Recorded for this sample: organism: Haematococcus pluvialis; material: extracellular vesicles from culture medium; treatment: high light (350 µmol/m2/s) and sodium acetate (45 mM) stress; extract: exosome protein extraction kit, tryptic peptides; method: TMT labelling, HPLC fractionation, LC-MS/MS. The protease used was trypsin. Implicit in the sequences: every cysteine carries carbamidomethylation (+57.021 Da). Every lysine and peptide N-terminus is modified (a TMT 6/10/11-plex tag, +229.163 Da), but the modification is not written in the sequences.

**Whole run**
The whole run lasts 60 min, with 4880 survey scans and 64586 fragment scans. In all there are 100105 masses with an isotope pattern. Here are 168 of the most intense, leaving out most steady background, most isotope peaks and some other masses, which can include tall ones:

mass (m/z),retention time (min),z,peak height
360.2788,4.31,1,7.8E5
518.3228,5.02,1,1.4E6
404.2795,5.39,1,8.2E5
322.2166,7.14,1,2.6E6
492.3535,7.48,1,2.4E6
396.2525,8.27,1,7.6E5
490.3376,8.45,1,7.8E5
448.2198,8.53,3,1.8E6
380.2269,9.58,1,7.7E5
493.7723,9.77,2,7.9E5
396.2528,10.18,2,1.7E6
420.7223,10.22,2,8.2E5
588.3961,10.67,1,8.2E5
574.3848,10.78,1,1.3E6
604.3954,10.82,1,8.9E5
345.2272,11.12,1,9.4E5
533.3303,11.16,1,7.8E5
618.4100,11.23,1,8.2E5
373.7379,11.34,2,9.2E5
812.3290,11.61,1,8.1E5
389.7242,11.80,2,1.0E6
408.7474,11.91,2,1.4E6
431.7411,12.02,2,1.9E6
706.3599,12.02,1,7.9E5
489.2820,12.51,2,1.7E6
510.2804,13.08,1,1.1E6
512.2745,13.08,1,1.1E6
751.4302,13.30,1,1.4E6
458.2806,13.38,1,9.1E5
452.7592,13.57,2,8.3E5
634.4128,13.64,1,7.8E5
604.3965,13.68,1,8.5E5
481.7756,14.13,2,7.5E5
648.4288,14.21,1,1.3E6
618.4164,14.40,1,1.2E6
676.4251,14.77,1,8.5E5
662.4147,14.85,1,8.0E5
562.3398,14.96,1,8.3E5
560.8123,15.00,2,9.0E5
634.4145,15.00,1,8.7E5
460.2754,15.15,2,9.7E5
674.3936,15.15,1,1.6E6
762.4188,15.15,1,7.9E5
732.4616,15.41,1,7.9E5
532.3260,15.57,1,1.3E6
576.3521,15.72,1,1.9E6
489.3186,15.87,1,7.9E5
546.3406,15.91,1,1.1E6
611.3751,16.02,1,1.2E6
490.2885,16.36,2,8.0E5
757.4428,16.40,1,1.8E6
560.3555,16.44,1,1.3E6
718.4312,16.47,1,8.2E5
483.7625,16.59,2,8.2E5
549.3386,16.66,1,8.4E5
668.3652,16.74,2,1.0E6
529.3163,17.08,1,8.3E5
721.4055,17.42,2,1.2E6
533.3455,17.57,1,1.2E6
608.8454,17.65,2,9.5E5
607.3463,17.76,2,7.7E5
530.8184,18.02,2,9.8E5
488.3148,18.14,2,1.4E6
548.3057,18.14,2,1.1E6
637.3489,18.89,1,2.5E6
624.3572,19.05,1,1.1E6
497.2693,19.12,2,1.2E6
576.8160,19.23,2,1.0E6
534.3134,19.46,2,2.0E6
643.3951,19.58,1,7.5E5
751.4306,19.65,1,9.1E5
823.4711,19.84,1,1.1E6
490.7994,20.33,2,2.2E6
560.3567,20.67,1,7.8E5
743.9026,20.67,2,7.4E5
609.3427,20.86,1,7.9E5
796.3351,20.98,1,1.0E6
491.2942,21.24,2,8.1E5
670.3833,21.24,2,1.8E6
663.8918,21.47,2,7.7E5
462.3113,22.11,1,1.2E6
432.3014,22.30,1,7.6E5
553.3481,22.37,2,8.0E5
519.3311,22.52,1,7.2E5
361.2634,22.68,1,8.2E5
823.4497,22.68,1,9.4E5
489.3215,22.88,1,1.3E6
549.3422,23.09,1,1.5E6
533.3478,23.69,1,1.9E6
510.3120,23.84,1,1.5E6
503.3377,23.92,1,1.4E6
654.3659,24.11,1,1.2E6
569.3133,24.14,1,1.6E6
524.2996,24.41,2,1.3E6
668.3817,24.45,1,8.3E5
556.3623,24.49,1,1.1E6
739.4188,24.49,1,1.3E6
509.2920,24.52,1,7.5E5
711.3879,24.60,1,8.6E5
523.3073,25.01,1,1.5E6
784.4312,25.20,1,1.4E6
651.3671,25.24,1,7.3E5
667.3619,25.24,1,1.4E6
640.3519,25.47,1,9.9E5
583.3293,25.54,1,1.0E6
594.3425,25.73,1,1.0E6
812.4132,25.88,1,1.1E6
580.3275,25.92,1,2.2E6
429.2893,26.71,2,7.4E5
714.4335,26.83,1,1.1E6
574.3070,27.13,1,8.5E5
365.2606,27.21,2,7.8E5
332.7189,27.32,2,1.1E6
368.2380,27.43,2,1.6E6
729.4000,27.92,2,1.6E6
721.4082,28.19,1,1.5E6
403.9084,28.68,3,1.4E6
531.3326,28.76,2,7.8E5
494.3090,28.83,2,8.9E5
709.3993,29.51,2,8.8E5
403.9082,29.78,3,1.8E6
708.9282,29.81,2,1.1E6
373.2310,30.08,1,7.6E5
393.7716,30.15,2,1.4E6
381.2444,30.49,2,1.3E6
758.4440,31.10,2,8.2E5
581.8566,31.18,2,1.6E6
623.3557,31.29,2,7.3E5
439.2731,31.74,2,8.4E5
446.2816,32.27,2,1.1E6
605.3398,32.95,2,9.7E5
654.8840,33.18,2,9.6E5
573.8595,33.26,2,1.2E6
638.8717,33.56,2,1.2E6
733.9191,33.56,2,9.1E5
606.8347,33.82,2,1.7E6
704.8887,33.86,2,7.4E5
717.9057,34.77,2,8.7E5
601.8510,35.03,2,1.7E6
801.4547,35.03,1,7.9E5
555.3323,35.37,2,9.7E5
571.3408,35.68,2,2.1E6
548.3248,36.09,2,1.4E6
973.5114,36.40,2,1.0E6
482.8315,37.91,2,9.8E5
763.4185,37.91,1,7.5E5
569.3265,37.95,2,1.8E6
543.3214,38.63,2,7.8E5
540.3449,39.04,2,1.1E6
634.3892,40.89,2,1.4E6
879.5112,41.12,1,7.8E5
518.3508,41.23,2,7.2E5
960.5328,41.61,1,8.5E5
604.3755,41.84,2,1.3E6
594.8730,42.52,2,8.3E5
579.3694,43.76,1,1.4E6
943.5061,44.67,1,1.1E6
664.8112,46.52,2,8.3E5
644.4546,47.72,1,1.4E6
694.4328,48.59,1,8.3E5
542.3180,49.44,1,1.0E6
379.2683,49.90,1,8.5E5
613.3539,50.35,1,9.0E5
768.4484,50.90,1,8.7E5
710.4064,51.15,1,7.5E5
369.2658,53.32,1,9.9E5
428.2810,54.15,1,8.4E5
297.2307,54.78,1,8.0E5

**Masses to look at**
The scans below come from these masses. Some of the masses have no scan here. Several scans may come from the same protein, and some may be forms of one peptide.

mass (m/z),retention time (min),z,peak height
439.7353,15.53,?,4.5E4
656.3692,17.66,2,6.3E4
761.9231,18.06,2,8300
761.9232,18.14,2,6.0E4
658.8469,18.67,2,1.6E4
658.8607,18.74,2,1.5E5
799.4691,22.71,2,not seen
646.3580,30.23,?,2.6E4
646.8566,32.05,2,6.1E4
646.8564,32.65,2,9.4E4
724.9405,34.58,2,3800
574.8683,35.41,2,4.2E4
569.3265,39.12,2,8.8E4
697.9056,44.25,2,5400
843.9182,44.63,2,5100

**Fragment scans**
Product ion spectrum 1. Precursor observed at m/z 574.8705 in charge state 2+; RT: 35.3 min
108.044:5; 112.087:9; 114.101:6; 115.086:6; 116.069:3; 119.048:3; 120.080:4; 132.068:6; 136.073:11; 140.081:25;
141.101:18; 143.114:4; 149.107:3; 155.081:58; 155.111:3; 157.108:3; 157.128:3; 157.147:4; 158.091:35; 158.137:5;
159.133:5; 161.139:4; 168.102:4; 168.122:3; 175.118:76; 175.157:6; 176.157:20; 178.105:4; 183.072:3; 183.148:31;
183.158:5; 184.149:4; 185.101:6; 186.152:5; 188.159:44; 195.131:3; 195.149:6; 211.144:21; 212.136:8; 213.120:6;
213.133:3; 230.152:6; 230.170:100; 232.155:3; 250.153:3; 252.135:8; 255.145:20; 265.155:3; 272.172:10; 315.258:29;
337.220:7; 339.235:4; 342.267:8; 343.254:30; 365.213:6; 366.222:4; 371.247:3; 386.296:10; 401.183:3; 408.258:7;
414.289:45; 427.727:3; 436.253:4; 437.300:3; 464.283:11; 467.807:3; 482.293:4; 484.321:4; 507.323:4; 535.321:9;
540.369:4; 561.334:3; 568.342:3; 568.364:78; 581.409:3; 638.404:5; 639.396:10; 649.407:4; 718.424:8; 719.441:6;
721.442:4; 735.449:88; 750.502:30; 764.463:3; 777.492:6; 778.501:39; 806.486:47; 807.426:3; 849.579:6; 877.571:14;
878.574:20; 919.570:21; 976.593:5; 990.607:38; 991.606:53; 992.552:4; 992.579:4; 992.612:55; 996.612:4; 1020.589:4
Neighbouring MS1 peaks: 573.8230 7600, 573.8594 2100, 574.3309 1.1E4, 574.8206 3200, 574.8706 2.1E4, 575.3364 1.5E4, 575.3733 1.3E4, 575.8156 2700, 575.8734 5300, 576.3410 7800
Ranked matches:
1. LAPGPLVPR (confident)
Source protein: NAD(P)-binding domain-containing protein (HaLaN_19751, A0A699ZU72, Haematococcus lacustris)
Peak identities: [(175.118, "y1"), (272.172, "y2"), (371.247, "y3"), (484.321, "y4"), (638.404, "y6"), (735.449, "y7"), (806.486, "y8"), (343.254, "b1"), (414.289, "b2"), (568.364, "b4"), (778.501, "b6"), (877.571, "b7"), (157.108, "y1-H2O"), (158.091, "y1-NH3"), (255.145, "y2-NH3"), (718.424, "y7-NH3"), (315.258, "a1"), (386.296, "a2"), (540.369, "a4"), (750.502, "a6"), (849.579, "a7"), (252.135, "internal PGP"), (464.283, "internal PGPLV"), (561.334, "internal PGPLVP"), (112.087, "Imm-R-NH3"), (230.170, "whole tag")]

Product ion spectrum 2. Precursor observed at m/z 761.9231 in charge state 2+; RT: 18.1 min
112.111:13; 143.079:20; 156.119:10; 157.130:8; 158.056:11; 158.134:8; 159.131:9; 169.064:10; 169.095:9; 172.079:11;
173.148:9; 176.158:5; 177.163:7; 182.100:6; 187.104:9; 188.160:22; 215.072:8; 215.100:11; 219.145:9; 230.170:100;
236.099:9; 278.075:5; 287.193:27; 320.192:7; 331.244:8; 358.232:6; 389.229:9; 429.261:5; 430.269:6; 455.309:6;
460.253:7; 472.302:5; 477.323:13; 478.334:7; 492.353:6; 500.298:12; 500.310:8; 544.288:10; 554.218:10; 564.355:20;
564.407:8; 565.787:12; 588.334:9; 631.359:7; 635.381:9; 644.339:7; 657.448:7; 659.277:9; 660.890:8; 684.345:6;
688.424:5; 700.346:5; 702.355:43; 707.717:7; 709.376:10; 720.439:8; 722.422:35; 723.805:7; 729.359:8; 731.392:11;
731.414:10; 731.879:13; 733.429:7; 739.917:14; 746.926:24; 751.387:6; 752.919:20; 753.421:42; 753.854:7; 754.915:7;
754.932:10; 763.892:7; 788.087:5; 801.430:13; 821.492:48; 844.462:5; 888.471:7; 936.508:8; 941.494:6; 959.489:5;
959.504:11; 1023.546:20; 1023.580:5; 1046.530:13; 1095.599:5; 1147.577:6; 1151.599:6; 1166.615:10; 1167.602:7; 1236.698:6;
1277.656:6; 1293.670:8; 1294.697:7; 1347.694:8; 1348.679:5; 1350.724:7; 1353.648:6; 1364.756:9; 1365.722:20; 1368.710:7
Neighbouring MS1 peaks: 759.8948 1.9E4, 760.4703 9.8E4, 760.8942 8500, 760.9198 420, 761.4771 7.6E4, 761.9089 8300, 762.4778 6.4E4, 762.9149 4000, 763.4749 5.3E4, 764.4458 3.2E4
Ranked matches:
1. GAAASDVSASTK (confident)
Source protein: Uncharacterized protein (HaLaN_10296, A0A699ZFD8, Haematococcus lacustris)
Peak identities: [(477.323, "y2"), (564.355, "y3"), (635.381, "y4"), (722.422, "y5"), (821.492, "y6"), (936.508, "y7"), (1023.546, "y8"), (287.193, "b1"), (358.232, "b2"), (429.261, "b3"), (500.298, "b4"), (702.355, "b6"), (801.430, "b7"), (888.471, "b8"), (959.504, "b9"), (1046.530, "b10"), (1147.577, "b11"), (460.253, "y7-NH3++"), (684.345, "b6-H2O"), (941.494, "b9-H2O"), (752.919, "p-H2O++"), (753.421, "p-NH3++"), (230.170, "whole tag")]

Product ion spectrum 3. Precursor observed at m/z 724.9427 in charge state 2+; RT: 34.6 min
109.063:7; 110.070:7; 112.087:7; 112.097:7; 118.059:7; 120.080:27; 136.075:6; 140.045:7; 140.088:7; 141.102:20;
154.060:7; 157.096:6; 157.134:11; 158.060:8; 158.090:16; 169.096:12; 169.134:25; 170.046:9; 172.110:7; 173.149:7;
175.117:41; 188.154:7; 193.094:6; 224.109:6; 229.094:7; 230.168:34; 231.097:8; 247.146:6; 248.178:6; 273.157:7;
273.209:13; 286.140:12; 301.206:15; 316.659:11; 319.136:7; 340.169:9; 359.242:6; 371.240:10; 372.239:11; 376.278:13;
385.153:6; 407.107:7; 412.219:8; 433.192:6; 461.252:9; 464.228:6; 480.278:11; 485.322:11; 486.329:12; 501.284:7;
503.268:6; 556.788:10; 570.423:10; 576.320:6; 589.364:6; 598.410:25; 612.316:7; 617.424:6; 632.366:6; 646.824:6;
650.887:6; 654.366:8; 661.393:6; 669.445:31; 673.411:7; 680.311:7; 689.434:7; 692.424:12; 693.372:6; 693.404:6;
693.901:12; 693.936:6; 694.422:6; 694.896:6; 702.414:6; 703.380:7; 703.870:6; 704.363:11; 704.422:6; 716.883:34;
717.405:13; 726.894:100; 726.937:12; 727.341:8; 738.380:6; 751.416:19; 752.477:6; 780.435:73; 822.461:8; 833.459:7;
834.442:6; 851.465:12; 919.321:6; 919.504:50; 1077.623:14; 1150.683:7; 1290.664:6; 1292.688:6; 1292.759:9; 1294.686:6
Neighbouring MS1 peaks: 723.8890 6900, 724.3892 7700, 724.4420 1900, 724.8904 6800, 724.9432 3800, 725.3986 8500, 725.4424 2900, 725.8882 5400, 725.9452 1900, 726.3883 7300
Ranked matches:
1. AALLAPPSGAPVR (confident)
Source protein: Uncharacterized protein (HaLaN_00326, A0A699YRU7, Haematococcus lacustris)
Peak identities: [(175.117, "y1"), (371.240, "y3"), (780.435, "y8"), (851.465, "y9"), (1077.623, "y11"), (301.206, "b1"), (372.239, "b2"), (485.322, "b3"), (598.410, "b4"), (669.445, "b5"), (158.090, "y1-NH3"), (833.459, "y9-H2O"), (834.442, "y9-NH3"), (273.209, "a1"), (112.087, "Imm-R-NH3"), (230.168, "whole tag")]

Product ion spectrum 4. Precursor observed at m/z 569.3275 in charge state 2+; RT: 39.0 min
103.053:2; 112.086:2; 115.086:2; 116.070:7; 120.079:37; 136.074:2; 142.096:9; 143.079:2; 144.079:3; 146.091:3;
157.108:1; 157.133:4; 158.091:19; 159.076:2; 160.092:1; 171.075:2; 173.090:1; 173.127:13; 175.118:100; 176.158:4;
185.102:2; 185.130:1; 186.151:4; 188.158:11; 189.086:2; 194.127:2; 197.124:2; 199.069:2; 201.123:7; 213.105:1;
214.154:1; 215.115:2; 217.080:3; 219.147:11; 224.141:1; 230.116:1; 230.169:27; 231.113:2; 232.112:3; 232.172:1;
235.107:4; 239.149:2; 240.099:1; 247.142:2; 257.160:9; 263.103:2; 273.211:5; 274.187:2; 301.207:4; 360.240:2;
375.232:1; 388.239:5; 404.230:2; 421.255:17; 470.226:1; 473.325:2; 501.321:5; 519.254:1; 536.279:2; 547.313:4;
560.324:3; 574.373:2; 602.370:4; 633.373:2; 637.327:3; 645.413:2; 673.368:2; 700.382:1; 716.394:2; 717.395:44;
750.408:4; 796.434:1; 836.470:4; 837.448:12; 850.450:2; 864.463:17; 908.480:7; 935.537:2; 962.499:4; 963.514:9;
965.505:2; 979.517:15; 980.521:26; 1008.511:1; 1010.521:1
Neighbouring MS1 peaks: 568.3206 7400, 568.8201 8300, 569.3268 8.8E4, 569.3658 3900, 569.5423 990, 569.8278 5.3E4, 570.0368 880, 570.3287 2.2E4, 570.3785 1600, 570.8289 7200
Ranked matches:
1. ASLTDFVR (confident)
Source protein: ATP-binding cassette transporter (HaLaN_11904, A0A699YZC2, Haematococcus lacustris)
Peak identities: [(175.118, "y1"), (274.187, "y2"), (421.255, "y3"), (536.279, "y4"), (637.327, "y5"), (750.408, "y6"), (837.448, "y7"), (301.207, "b1"), (388.239, "b2"), (501.321, "b3"), (602.370, "b4"), (717.395, "b5"), (864.463, "b6"), (157.108, "y1-H2O"), (158.091, "y1-NH3"), (257.160, "y2-NH3"), (404.230, "y3-NH3"), (519.254, "y4-NH3"), (273.211, "a1"), (360.240, "a2"), (473.325, "a3"), (574.373, "a4"), (836.470, "a6"), (560.324, "p-H2O++"), (173.127, "internal SL-CO"), (189.086, "internal TD-CO"), (199.069, "internal TD-H2O"), (201.123, "internal SL"), (217.080, "internal TD"), (219.147, "internal FV-CO"), (235.107, "internal DF-CO"), (247.142, "internal FV"), (263.103, "internal DF"), (112.086, "Imm-R-NH3"), (120.079, "Imm-F"), (230.169, "whole tag")]

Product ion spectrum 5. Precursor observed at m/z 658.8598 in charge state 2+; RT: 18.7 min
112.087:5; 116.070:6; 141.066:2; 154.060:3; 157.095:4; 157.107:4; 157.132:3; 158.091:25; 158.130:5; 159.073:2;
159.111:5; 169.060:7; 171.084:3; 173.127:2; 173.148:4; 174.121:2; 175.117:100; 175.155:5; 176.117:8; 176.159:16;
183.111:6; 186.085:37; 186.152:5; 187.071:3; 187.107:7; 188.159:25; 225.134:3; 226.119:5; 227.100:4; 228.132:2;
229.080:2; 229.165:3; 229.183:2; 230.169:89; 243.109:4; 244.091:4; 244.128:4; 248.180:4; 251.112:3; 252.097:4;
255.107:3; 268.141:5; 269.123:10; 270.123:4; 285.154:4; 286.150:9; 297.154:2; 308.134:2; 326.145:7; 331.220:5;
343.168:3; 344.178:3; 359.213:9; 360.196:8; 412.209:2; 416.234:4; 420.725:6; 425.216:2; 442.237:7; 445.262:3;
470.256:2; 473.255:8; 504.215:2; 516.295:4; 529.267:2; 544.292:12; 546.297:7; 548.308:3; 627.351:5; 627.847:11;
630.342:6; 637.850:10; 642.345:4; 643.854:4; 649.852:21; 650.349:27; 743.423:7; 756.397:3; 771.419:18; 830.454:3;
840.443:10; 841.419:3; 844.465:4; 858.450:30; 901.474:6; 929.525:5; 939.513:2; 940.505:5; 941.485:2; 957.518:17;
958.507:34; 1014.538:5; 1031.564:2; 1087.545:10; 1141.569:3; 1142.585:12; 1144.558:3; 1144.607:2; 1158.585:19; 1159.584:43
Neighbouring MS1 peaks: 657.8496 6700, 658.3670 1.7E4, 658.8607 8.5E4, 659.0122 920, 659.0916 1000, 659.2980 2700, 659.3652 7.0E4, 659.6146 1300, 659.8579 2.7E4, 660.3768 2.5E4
Ranked matches:
1. EGGANLSVGQR (confident)
Source protein: ATP-binding cassette transporter (HaLaN_11904, A0A699YZC2, Haematococcus lacustris)
Peak identities: [(175.117, "y1"), (360.196, "y3"), (546.297, "y5"), (844.465, "y8"), (901.474, "y9"), (958.507, "y10"), (359.213, "b1"), (416.234, "b2"), (473.255, "b3"), (544.292, "b4"), (771.419, "b6"), (858.450, "b7"), (957.518, "b8"), (1014.538, "b9"), (1142.585, "b10"), (157.107, "y1-H2O"), (158.091, "y1-NH3"), (286.150, "y2-NH3"), (343.168, "y3-NH3"), (442.237, "y4-NH3"), (529.267, "y5-NH3"), (756.397, "y7-NH3"), (941.485, "y10-NH3"), (840.443, "b7-H2O"), (841.419, "b7-NH3"), (939.513, "b8-H2O"), (940.505, "b8-NH3"), (331.220, "a1"), (445.262, "a3"), (516.295, "a4"), (743.423, "a6"), (830.454, "a7"), (929.525, "a8"), (649.852, "p-H2O++"), (650.349, "p-NH3++"), (157.095, "internal VG"), (159.111, "internal SV-CO"), (186.085, "internal AN"), (187.107, "internal SV"), (226.119, "internal SVG-H2O"), (228.132, "internal NL"), (243.109, "internal GAN"), (244.128, "internal SVG"), (285.154, "internal VGQ"), (112.087, "Imm-R-NH3"), (230.169, "whole tag")]

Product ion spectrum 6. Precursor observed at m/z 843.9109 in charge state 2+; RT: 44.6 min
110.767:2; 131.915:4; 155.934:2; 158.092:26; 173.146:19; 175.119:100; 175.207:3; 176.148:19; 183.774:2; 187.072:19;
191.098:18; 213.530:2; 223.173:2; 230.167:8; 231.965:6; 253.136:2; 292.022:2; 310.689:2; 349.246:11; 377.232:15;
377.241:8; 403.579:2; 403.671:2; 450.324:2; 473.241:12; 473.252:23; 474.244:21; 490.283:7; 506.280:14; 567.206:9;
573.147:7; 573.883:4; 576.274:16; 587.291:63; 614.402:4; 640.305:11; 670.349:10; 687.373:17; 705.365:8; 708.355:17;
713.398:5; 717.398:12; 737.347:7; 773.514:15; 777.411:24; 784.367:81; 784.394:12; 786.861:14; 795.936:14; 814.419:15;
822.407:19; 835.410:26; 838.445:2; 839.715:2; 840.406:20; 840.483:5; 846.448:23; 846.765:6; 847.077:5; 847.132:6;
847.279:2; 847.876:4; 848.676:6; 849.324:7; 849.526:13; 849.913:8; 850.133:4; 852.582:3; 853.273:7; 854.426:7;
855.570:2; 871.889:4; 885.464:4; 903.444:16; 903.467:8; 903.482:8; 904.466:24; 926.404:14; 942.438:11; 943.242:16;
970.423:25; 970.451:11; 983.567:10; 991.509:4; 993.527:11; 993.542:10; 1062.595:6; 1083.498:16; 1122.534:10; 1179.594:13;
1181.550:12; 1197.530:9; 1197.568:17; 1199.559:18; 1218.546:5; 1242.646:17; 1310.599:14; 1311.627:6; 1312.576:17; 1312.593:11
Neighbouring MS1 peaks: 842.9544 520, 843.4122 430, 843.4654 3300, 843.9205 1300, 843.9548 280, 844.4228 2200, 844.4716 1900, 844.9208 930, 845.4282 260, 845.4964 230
Ranked matches:
1. FEYDGELNPAFR (fairly confident)
Source protein: NAD(P)-binding domain-containing protein (HaLaN_19751, A0A699ZU72, Haematococcus lacustris)
Peak identities: [(175.119, "y1"), (490.283, "y4"), (717.398, "y6"), (846.448, "y7"), (903.467, "y8"), (1181.550, "y10"), (1310.599, "y11"), (377.241, "b1"), (506.280, "b2"), (784.367, "b4"), (970.423, "b6"), (1197.568, "b8"), (158.092, "y1-NH3"), (473.252, "y4-NH3"), (587.291, "y5-NH3"), (885.464, "y8-H2O"), (349.246, "a1"), (942.438, "a6"), (835.410, "p-NH3++")]

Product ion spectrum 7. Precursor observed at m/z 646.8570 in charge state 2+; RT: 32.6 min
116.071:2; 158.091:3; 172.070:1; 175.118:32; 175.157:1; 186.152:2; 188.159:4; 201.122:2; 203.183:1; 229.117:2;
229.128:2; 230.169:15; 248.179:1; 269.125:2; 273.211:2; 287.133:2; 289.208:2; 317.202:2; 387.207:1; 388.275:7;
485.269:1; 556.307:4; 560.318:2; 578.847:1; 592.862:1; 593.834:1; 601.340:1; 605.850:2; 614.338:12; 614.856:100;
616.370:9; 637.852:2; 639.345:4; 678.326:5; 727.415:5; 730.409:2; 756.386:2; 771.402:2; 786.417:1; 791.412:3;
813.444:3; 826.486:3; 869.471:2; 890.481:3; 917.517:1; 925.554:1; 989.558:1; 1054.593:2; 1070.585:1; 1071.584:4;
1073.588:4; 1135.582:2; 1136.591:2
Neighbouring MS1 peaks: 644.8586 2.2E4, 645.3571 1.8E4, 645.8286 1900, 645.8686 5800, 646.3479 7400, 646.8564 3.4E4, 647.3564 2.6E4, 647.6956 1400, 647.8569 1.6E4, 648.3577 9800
Ranked matches:
1. SVM(+15.99)DLVVER (confident)
Source protein: PAS domain-containing protein (HaLaN_02288, A0A699YWP5, Haematococcus lacustris)
Peak identities: [(175.118, "y1"), (730.409, "y6"), (317.202, "b1"), (678.326, "b4"), (791.412, "b5"), (890.481, "b6"), (989.558, "b7"), (158.091, "y1-NH3"), (287.133, "y2-NH3"), (485.269, "y4-NH3"), (813.444, "y7-CH4SO"), (727.415, "b5-CH4SO"), (826.486, "b6-CH4SO"), (925.554, "b7-CH4SO"), (1054.593, "b8-CH4SO"), (289.208, "a1"), (388.275, "a2"), (614.856, "p-CH4SO++"), (637.852, "p-H2O++"), (230.169, "whole tag")]

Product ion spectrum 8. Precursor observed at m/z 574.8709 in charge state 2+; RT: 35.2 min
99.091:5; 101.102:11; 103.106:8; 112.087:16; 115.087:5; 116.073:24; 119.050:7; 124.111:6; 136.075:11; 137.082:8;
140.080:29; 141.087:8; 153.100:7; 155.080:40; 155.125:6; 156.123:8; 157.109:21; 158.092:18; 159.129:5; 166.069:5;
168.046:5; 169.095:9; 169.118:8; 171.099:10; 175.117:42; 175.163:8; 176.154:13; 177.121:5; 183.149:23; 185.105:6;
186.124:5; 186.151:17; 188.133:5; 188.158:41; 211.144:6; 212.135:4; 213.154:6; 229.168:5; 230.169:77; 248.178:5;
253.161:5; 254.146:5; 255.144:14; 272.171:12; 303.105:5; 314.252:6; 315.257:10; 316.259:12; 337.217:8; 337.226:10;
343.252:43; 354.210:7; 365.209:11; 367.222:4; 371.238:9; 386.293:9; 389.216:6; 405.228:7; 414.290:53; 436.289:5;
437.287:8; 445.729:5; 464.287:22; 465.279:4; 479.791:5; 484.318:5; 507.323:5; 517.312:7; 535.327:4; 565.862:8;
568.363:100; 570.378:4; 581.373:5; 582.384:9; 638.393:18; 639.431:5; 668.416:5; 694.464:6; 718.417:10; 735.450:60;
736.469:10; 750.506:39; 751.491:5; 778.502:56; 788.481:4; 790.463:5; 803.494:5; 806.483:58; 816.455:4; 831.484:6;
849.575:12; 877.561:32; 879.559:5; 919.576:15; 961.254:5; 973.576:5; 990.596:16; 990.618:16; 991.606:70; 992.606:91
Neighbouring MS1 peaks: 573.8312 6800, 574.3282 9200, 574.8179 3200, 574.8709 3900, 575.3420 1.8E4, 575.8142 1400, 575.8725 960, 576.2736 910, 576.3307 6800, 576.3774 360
The same precursor as scan 1 and at about the same time. The peaks in common include scan 1's b7, y1, y2, y3, y4, y6, y7 and y8.
Ranked matches:
1. LAPGPLVPR (confident)
Source protein: NAD(P)-binding domain-containing protein (HaLaN_19751, A0A699ZU72, Haematococcus lacustris)
Peak identities: [(175.117, "y1"), (272.171, "y2"), (371.238, "y3"), (484.318, "y4"), (581.373, "y5"), (638.393, "y6"), (735.450, "y7"), (806.483, "y8"), (343.252, "b1"), (414.290, "b2"), (568.363, "b4"), (778.502, "b6"), (877.561, "b7"), (157.109, "y1-H2O"), (158.092, "y1-NH3"), (255.144, "y2-NH3"), (354.210, "y3-NH3"), (718.417, "y7-NH3"), (315.257, "a1"), (386.293, "a2"), (750.506, "a6"), (849.575, "a7"), (565.862, "p-H2O++"), (112.087, "Imm-R-NH3"), (230.169, "whole tag")]

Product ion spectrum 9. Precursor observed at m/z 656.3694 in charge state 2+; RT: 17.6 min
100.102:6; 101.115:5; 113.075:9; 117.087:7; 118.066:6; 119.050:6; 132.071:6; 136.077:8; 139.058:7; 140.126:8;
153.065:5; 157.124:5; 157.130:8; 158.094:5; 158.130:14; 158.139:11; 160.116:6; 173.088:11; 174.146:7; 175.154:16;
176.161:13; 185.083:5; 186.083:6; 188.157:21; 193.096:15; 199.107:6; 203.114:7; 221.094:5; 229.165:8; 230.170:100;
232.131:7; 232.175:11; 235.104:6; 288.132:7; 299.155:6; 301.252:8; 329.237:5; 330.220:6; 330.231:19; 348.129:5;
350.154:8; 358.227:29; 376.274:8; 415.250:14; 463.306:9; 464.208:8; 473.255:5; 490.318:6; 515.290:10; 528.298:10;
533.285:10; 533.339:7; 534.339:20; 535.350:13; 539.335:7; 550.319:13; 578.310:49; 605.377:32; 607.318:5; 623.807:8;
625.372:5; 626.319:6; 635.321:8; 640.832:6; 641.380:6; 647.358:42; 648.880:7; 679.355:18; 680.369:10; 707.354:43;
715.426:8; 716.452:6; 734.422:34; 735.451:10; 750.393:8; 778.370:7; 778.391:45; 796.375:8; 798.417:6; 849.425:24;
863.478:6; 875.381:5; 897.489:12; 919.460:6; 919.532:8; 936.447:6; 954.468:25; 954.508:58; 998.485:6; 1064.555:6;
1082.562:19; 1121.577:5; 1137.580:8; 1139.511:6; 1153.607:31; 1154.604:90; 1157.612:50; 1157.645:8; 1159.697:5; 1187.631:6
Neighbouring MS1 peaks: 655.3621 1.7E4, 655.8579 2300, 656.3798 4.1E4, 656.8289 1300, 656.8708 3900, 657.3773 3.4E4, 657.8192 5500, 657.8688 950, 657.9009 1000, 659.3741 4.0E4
Ranked matches:
1. QGYEAASK (confident)
Source protein: Dehydrogenase/reductase SDR family member 12 (HaLaN_21466, A0A699ZW21, Haematococcus lacustris)
Peak identities: [(376.274, "y1"), (463.306, "y2"), (534.339, "y3"), (605.377, "y4"), (734.422, "y5"), (897.489, "y6"), (954.508, "y7"), (358.227, "b1"), (415.250, "b2"), (578.310, "b3"), (707.354, "b4"), (778.391, "b5"), (849.425, "b6"), (936.447, "b7"), (330.231, "a1"), (550.319, "a3"), (679.355, "a4"), (750.393, "a5"), (647.358, "p-H2O++"), (136.077, "Imm-Y"), (230.170, "whole tag")]

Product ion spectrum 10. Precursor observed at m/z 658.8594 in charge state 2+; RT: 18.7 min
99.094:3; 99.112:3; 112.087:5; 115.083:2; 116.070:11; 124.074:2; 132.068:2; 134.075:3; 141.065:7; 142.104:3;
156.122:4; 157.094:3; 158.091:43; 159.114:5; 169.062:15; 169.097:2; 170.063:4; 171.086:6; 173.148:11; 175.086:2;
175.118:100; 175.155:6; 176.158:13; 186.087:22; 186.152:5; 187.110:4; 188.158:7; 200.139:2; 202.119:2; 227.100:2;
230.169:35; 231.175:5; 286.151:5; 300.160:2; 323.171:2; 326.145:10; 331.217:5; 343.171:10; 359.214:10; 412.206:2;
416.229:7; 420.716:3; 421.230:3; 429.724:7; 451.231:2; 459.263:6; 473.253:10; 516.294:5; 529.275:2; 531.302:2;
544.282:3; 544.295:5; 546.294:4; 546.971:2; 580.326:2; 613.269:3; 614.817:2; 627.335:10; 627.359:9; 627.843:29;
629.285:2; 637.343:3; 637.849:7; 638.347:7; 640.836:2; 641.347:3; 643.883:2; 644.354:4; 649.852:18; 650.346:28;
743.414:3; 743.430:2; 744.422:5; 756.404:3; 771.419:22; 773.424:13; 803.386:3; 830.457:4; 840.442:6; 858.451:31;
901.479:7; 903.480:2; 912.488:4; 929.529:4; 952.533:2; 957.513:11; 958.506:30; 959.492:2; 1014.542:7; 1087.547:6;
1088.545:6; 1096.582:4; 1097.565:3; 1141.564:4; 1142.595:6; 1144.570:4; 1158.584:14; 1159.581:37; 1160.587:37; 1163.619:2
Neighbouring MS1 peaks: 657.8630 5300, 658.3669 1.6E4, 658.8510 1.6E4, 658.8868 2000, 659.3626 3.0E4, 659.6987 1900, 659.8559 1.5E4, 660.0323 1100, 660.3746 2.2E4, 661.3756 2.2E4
Same precursor as scan 5 and at about the same time. Recurring here: scan 5's b7, b8, b9, b10, y1, y5, y9 and y10.
Ranked matches:
1. EGGANLSVGQR (confident)
Source protein: ATP-binding cassette transporter (HaLaN_11904, A0A699YZC2, Haematococcus lacustris)
Peak identities: [(175.118, "y1"), (459.263, "y4"), (546.294, "y5"), (773.424, "y7"), (901.479, "y9"), (958.506, "y10"), (359.214, "b1"), (416.229, "b2"), (473.253, "b3"), (544.295, "b4"), (771.419, "b6"), (858.451, "b7"), (957.513, "b8"), (1014.542, "b9"), (1142.595, "b10"), (158.091, "y1-NH3"), (286.151, "y2-NH3"), (343.171, "y3-NH3"), (529.275, "y5-NH3"), (756.404, "y7-NH3"), (840.442, "b7-H2O"), (331.217, "a1"), (516.294, "a4"), (830.457, "a7"), (649.852, "p-H2O++"), (650.346, "p-NH3++"), (186.087, "internal AN"), (112.087, "Imm-R-NH3"), (230.169, "whole tag"), (231.175, "whole tag isotope")]

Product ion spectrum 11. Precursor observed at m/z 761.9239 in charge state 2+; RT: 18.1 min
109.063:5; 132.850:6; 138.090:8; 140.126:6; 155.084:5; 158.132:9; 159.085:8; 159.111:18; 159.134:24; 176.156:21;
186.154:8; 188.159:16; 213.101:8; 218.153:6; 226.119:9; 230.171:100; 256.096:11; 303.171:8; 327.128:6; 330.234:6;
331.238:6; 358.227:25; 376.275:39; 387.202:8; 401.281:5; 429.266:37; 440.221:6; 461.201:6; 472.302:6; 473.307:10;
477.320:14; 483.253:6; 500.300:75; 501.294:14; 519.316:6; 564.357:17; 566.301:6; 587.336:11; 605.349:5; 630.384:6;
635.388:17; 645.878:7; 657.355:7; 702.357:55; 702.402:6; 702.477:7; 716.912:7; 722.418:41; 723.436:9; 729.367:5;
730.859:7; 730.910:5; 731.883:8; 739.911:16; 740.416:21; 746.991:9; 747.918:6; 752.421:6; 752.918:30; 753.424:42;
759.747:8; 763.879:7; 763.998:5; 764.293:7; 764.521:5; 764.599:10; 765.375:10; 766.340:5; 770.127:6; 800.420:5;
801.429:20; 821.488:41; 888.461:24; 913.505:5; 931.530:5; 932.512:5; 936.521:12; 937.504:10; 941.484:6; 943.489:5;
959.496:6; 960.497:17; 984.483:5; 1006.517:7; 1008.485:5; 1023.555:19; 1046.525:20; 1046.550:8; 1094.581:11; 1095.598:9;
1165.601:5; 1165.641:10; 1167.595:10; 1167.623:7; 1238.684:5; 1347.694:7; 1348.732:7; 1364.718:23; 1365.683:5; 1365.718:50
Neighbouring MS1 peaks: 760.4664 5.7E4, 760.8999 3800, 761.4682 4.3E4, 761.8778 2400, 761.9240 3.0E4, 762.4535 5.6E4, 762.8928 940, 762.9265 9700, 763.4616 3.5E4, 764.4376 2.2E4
Same precursor as scan 2 and at about the same time. The peaks in common include scan 2's b10, y2, y3, y4, y5, y6, y7 and y8.
Ranked matches:
1. GAAASDVSASTK (confident)
Source protein: Uncharacterized protein (HaLaN_10296, A0A699ZFD8, Haematococcus lacustris)
Peak identities: [(376.275, "y1"), (477.320, "y2"), (564.357, "y3"), (635.388, "y4"), (722.418, "y5"), (821.488, "y6"), (936.521, "y7"), (1023.555, "y8"), (1094.581, "y9"), (1165.641, "y10"), (358.227, "b2"), (429.266, "b3"), (500.300, "b4"), (587.336, "b5"), (702.357, "b6"), (801.429, "b7"), (888.461, "b8"), (959.496, "b9"), (1046.525, "b10"), (1006.517, "y8-NH3"), (941.484, "b9-H2O"), (330.234, "a2"), (752.918, "p-H2O++"), (753.424, "p-NH3++"), (230.171, "whole tag")]

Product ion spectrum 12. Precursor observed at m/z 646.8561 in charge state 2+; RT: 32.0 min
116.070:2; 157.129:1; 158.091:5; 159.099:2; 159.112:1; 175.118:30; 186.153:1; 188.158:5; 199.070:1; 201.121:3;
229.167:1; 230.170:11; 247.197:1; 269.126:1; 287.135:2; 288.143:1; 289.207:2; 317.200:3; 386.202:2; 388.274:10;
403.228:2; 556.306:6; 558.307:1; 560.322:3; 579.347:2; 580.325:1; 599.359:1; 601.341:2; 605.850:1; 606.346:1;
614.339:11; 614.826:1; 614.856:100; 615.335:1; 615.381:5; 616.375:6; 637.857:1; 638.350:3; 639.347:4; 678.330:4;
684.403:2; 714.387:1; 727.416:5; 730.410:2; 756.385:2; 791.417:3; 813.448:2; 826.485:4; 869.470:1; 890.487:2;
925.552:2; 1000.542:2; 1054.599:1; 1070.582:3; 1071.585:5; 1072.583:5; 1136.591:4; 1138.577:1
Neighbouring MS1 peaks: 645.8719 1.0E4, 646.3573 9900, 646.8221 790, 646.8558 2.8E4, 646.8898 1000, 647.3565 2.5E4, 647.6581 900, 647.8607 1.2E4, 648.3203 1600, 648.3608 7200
The same precursor as scan 7. The peaks in common include that scan's b1, b4, b5, b6, y1 and y6.
Ranked matches:
1. SVM(+15.99)DLVVER (confident)
Source protein: PAS domain-containing protein (HaLaN_02288, A0A699YWP5, Haematococcus lacustris)
Peak identities: [(175.118, "y1"), (403.228, "y3"), (615.381, "y5"), (730.410, "y6"), (317.200, "b1"), (678.330, "b4"), (791.417, "b5"), (890.487, "b6"), (158.091, "y1-NH3"), (287.135, "y2-NH3"), (386.202, "y3-NH3"), (813.448, "y7-CH4SO"), (727.416, "b5-CH4SO"), (826.485, "b6-CH4SO"), (925.552, "b7-CH4SO"), (1054.599, "b8-CH4SO"), (289.207, "a1"), (388.274, "a2"), (614.856, "p-CH4SO++"), (637.857, "p-H2O++"), (638.350, "p-NH3++"), (230.170, "whole tag")]

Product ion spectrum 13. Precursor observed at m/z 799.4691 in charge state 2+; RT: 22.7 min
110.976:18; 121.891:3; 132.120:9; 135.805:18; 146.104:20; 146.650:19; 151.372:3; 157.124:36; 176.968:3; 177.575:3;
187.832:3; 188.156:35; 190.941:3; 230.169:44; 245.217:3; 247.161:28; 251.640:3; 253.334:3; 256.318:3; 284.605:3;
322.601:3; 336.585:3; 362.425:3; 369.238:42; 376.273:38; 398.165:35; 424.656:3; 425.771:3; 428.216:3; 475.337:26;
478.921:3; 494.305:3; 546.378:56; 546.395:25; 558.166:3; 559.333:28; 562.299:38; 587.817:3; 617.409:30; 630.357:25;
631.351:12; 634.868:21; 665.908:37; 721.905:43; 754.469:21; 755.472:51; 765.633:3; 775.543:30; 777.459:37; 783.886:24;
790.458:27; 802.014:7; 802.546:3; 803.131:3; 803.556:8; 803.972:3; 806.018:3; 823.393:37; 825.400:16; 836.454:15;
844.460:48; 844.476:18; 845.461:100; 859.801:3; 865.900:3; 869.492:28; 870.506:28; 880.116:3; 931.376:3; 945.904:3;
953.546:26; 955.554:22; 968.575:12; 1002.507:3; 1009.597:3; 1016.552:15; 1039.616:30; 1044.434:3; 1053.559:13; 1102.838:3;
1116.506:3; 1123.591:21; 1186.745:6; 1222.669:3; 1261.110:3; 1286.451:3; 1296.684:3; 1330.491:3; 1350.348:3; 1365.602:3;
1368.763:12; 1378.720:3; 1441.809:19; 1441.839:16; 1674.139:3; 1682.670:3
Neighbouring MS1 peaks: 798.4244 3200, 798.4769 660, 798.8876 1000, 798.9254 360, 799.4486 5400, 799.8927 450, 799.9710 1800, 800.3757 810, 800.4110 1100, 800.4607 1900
Ranked matches:
1. TVEAVDHAAVK (confident)
Source protein: Uncharacterized protein (HaLaN_30146, A0A6A0AEW7, Haematococcus lacustris)
Peak identities: [(376.273, "y1"), (475.337, "y2"), (546.378, "y3"), (617.409, "y4"), (754.469, "y5"), (869.492, "y6"), (968.575, "y7"), (1039.616, "y8"), (559.333, "b3"), (630.357, "b4"), (844.460, "b6"), (1123.591, "b9"), (562.299, "b9++"), (1222.669, "b10"), (790.458, "p-H2O++"), (230.169, "whole tag")]

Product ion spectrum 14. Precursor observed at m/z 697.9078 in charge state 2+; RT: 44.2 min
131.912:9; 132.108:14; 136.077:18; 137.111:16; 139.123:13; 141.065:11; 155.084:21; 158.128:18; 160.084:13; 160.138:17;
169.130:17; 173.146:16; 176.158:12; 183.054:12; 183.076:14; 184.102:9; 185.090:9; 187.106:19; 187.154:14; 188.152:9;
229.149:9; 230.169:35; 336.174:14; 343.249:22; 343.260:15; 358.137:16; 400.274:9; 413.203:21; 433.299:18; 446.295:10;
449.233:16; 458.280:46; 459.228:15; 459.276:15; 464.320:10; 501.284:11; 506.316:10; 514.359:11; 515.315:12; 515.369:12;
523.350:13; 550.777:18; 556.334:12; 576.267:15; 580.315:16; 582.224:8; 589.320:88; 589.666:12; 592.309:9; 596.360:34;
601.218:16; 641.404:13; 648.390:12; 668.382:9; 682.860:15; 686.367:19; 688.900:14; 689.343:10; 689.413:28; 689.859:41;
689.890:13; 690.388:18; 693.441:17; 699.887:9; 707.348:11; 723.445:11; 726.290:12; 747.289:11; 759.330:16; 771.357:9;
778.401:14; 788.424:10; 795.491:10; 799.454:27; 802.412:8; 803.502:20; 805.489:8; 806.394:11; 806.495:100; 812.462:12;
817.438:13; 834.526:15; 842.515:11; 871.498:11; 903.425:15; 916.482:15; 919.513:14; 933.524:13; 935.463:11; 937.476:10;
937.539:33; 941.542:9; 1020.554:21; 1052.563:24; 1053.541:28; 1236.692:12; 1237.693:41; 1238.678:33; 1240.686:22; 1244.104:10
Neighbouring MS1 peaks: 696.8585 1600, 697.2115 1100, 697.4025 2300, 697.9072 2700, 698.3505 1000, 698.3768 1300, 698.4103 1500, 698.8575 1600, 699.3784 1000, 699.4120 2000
Ranked matches:
1. LDMPLYGK (confident)
Source protein: CS domain-containing protein (HaLaN_05924, A0A699YK29, Haematococcus lacustris)
Peak identities: [(433.299, "y2"), (596.360, "y3"), (806.495, "y5"), (937.539, "y6"), (1052.563, "y7"), (343.249, "b1"), (458.280, "b2"), (589.320, "b3"), (686.367, "b4"), (799.454, "b5"), (688.900, "p-H2O++"), (136.077, "Imm-Y"), (230.169, "whole tag")]

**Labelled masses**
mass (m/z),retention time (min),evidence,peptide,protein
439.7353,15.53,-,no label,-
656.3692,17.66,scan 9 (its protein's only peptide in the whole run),QGYEAASK,Dehydrogenase/reductase SDR family member 12 (A0A699ZW21) (rests on one peptide)
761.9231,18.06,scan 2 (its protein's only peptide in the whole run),GAAASDVSASTK,Uncharacterized protein (A0A699ZFD8) (rests on one peptide)
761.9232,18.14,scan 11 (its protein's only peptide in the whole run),GAAASDVSASTK,Uncharacterized protein (A0A699ZFD8) (rests on one peptide)
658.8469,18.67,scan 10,EGGANLSVGQR,ATP-binding cassette transporter (A0A699YZC2)
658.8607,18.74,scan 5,EGGANLSVGQR,ATP-binding cassette transporter (A0A699YZC2)
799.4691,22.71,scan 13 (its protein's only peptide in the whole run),TVEAVDHAAVK,Uncharacterized protein (A0A6A0AEW7) (rests on one peptide)
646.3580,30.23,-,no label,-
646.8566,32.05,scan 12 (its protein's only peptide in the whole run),SVM(+15.99)DLVVER,PAS domain-containing protein (A0A699YWP5) (rests on one peptide)
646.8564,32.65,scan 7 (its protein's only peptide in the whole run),SVM(+15.99)DLVVER,PAS domain-containing protein (A0A699YWP5) (rests on one peptide)
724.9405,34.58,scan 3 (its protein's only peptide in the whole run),AALLAPPSGAPVR,Uncharacterized protein (A0A699YRU7) (rests on one peptide)
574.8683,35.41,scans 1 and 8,LAPGPLVPR,NAD(P)-binding domain-containing protein (A0A699ZU72)
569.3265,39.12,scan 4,ASLTDFVR,ATP-binding cassette transporter (A0A699YZC2)
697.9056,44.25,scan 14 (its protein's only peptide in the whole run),LDMPLYGK,CS domain-containing protein (A0A699YK29) (rests on one peptide)
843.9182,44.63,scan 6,FEYDGELNPAFR,NAD(P)-binding domain-containing protein (A0A699ZU72)

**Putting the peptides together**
- Scans 1, 6 and 8: 2 peptides of NAD(P)-binding domain-containing protein (HaLaN_19751, A0A699ZU72, Haematococcus lacustris). These scans cover residues 5-16 and 31-39 of its 194 residues.
- Scans 4, 5 and 10: 2 peptides of ATP-binding cassette transporter (HaLaN_11904, A0A699YZC2, Haematococcus lacustris). These scans cover residues 34-41 and 53-63 of its 144 residues.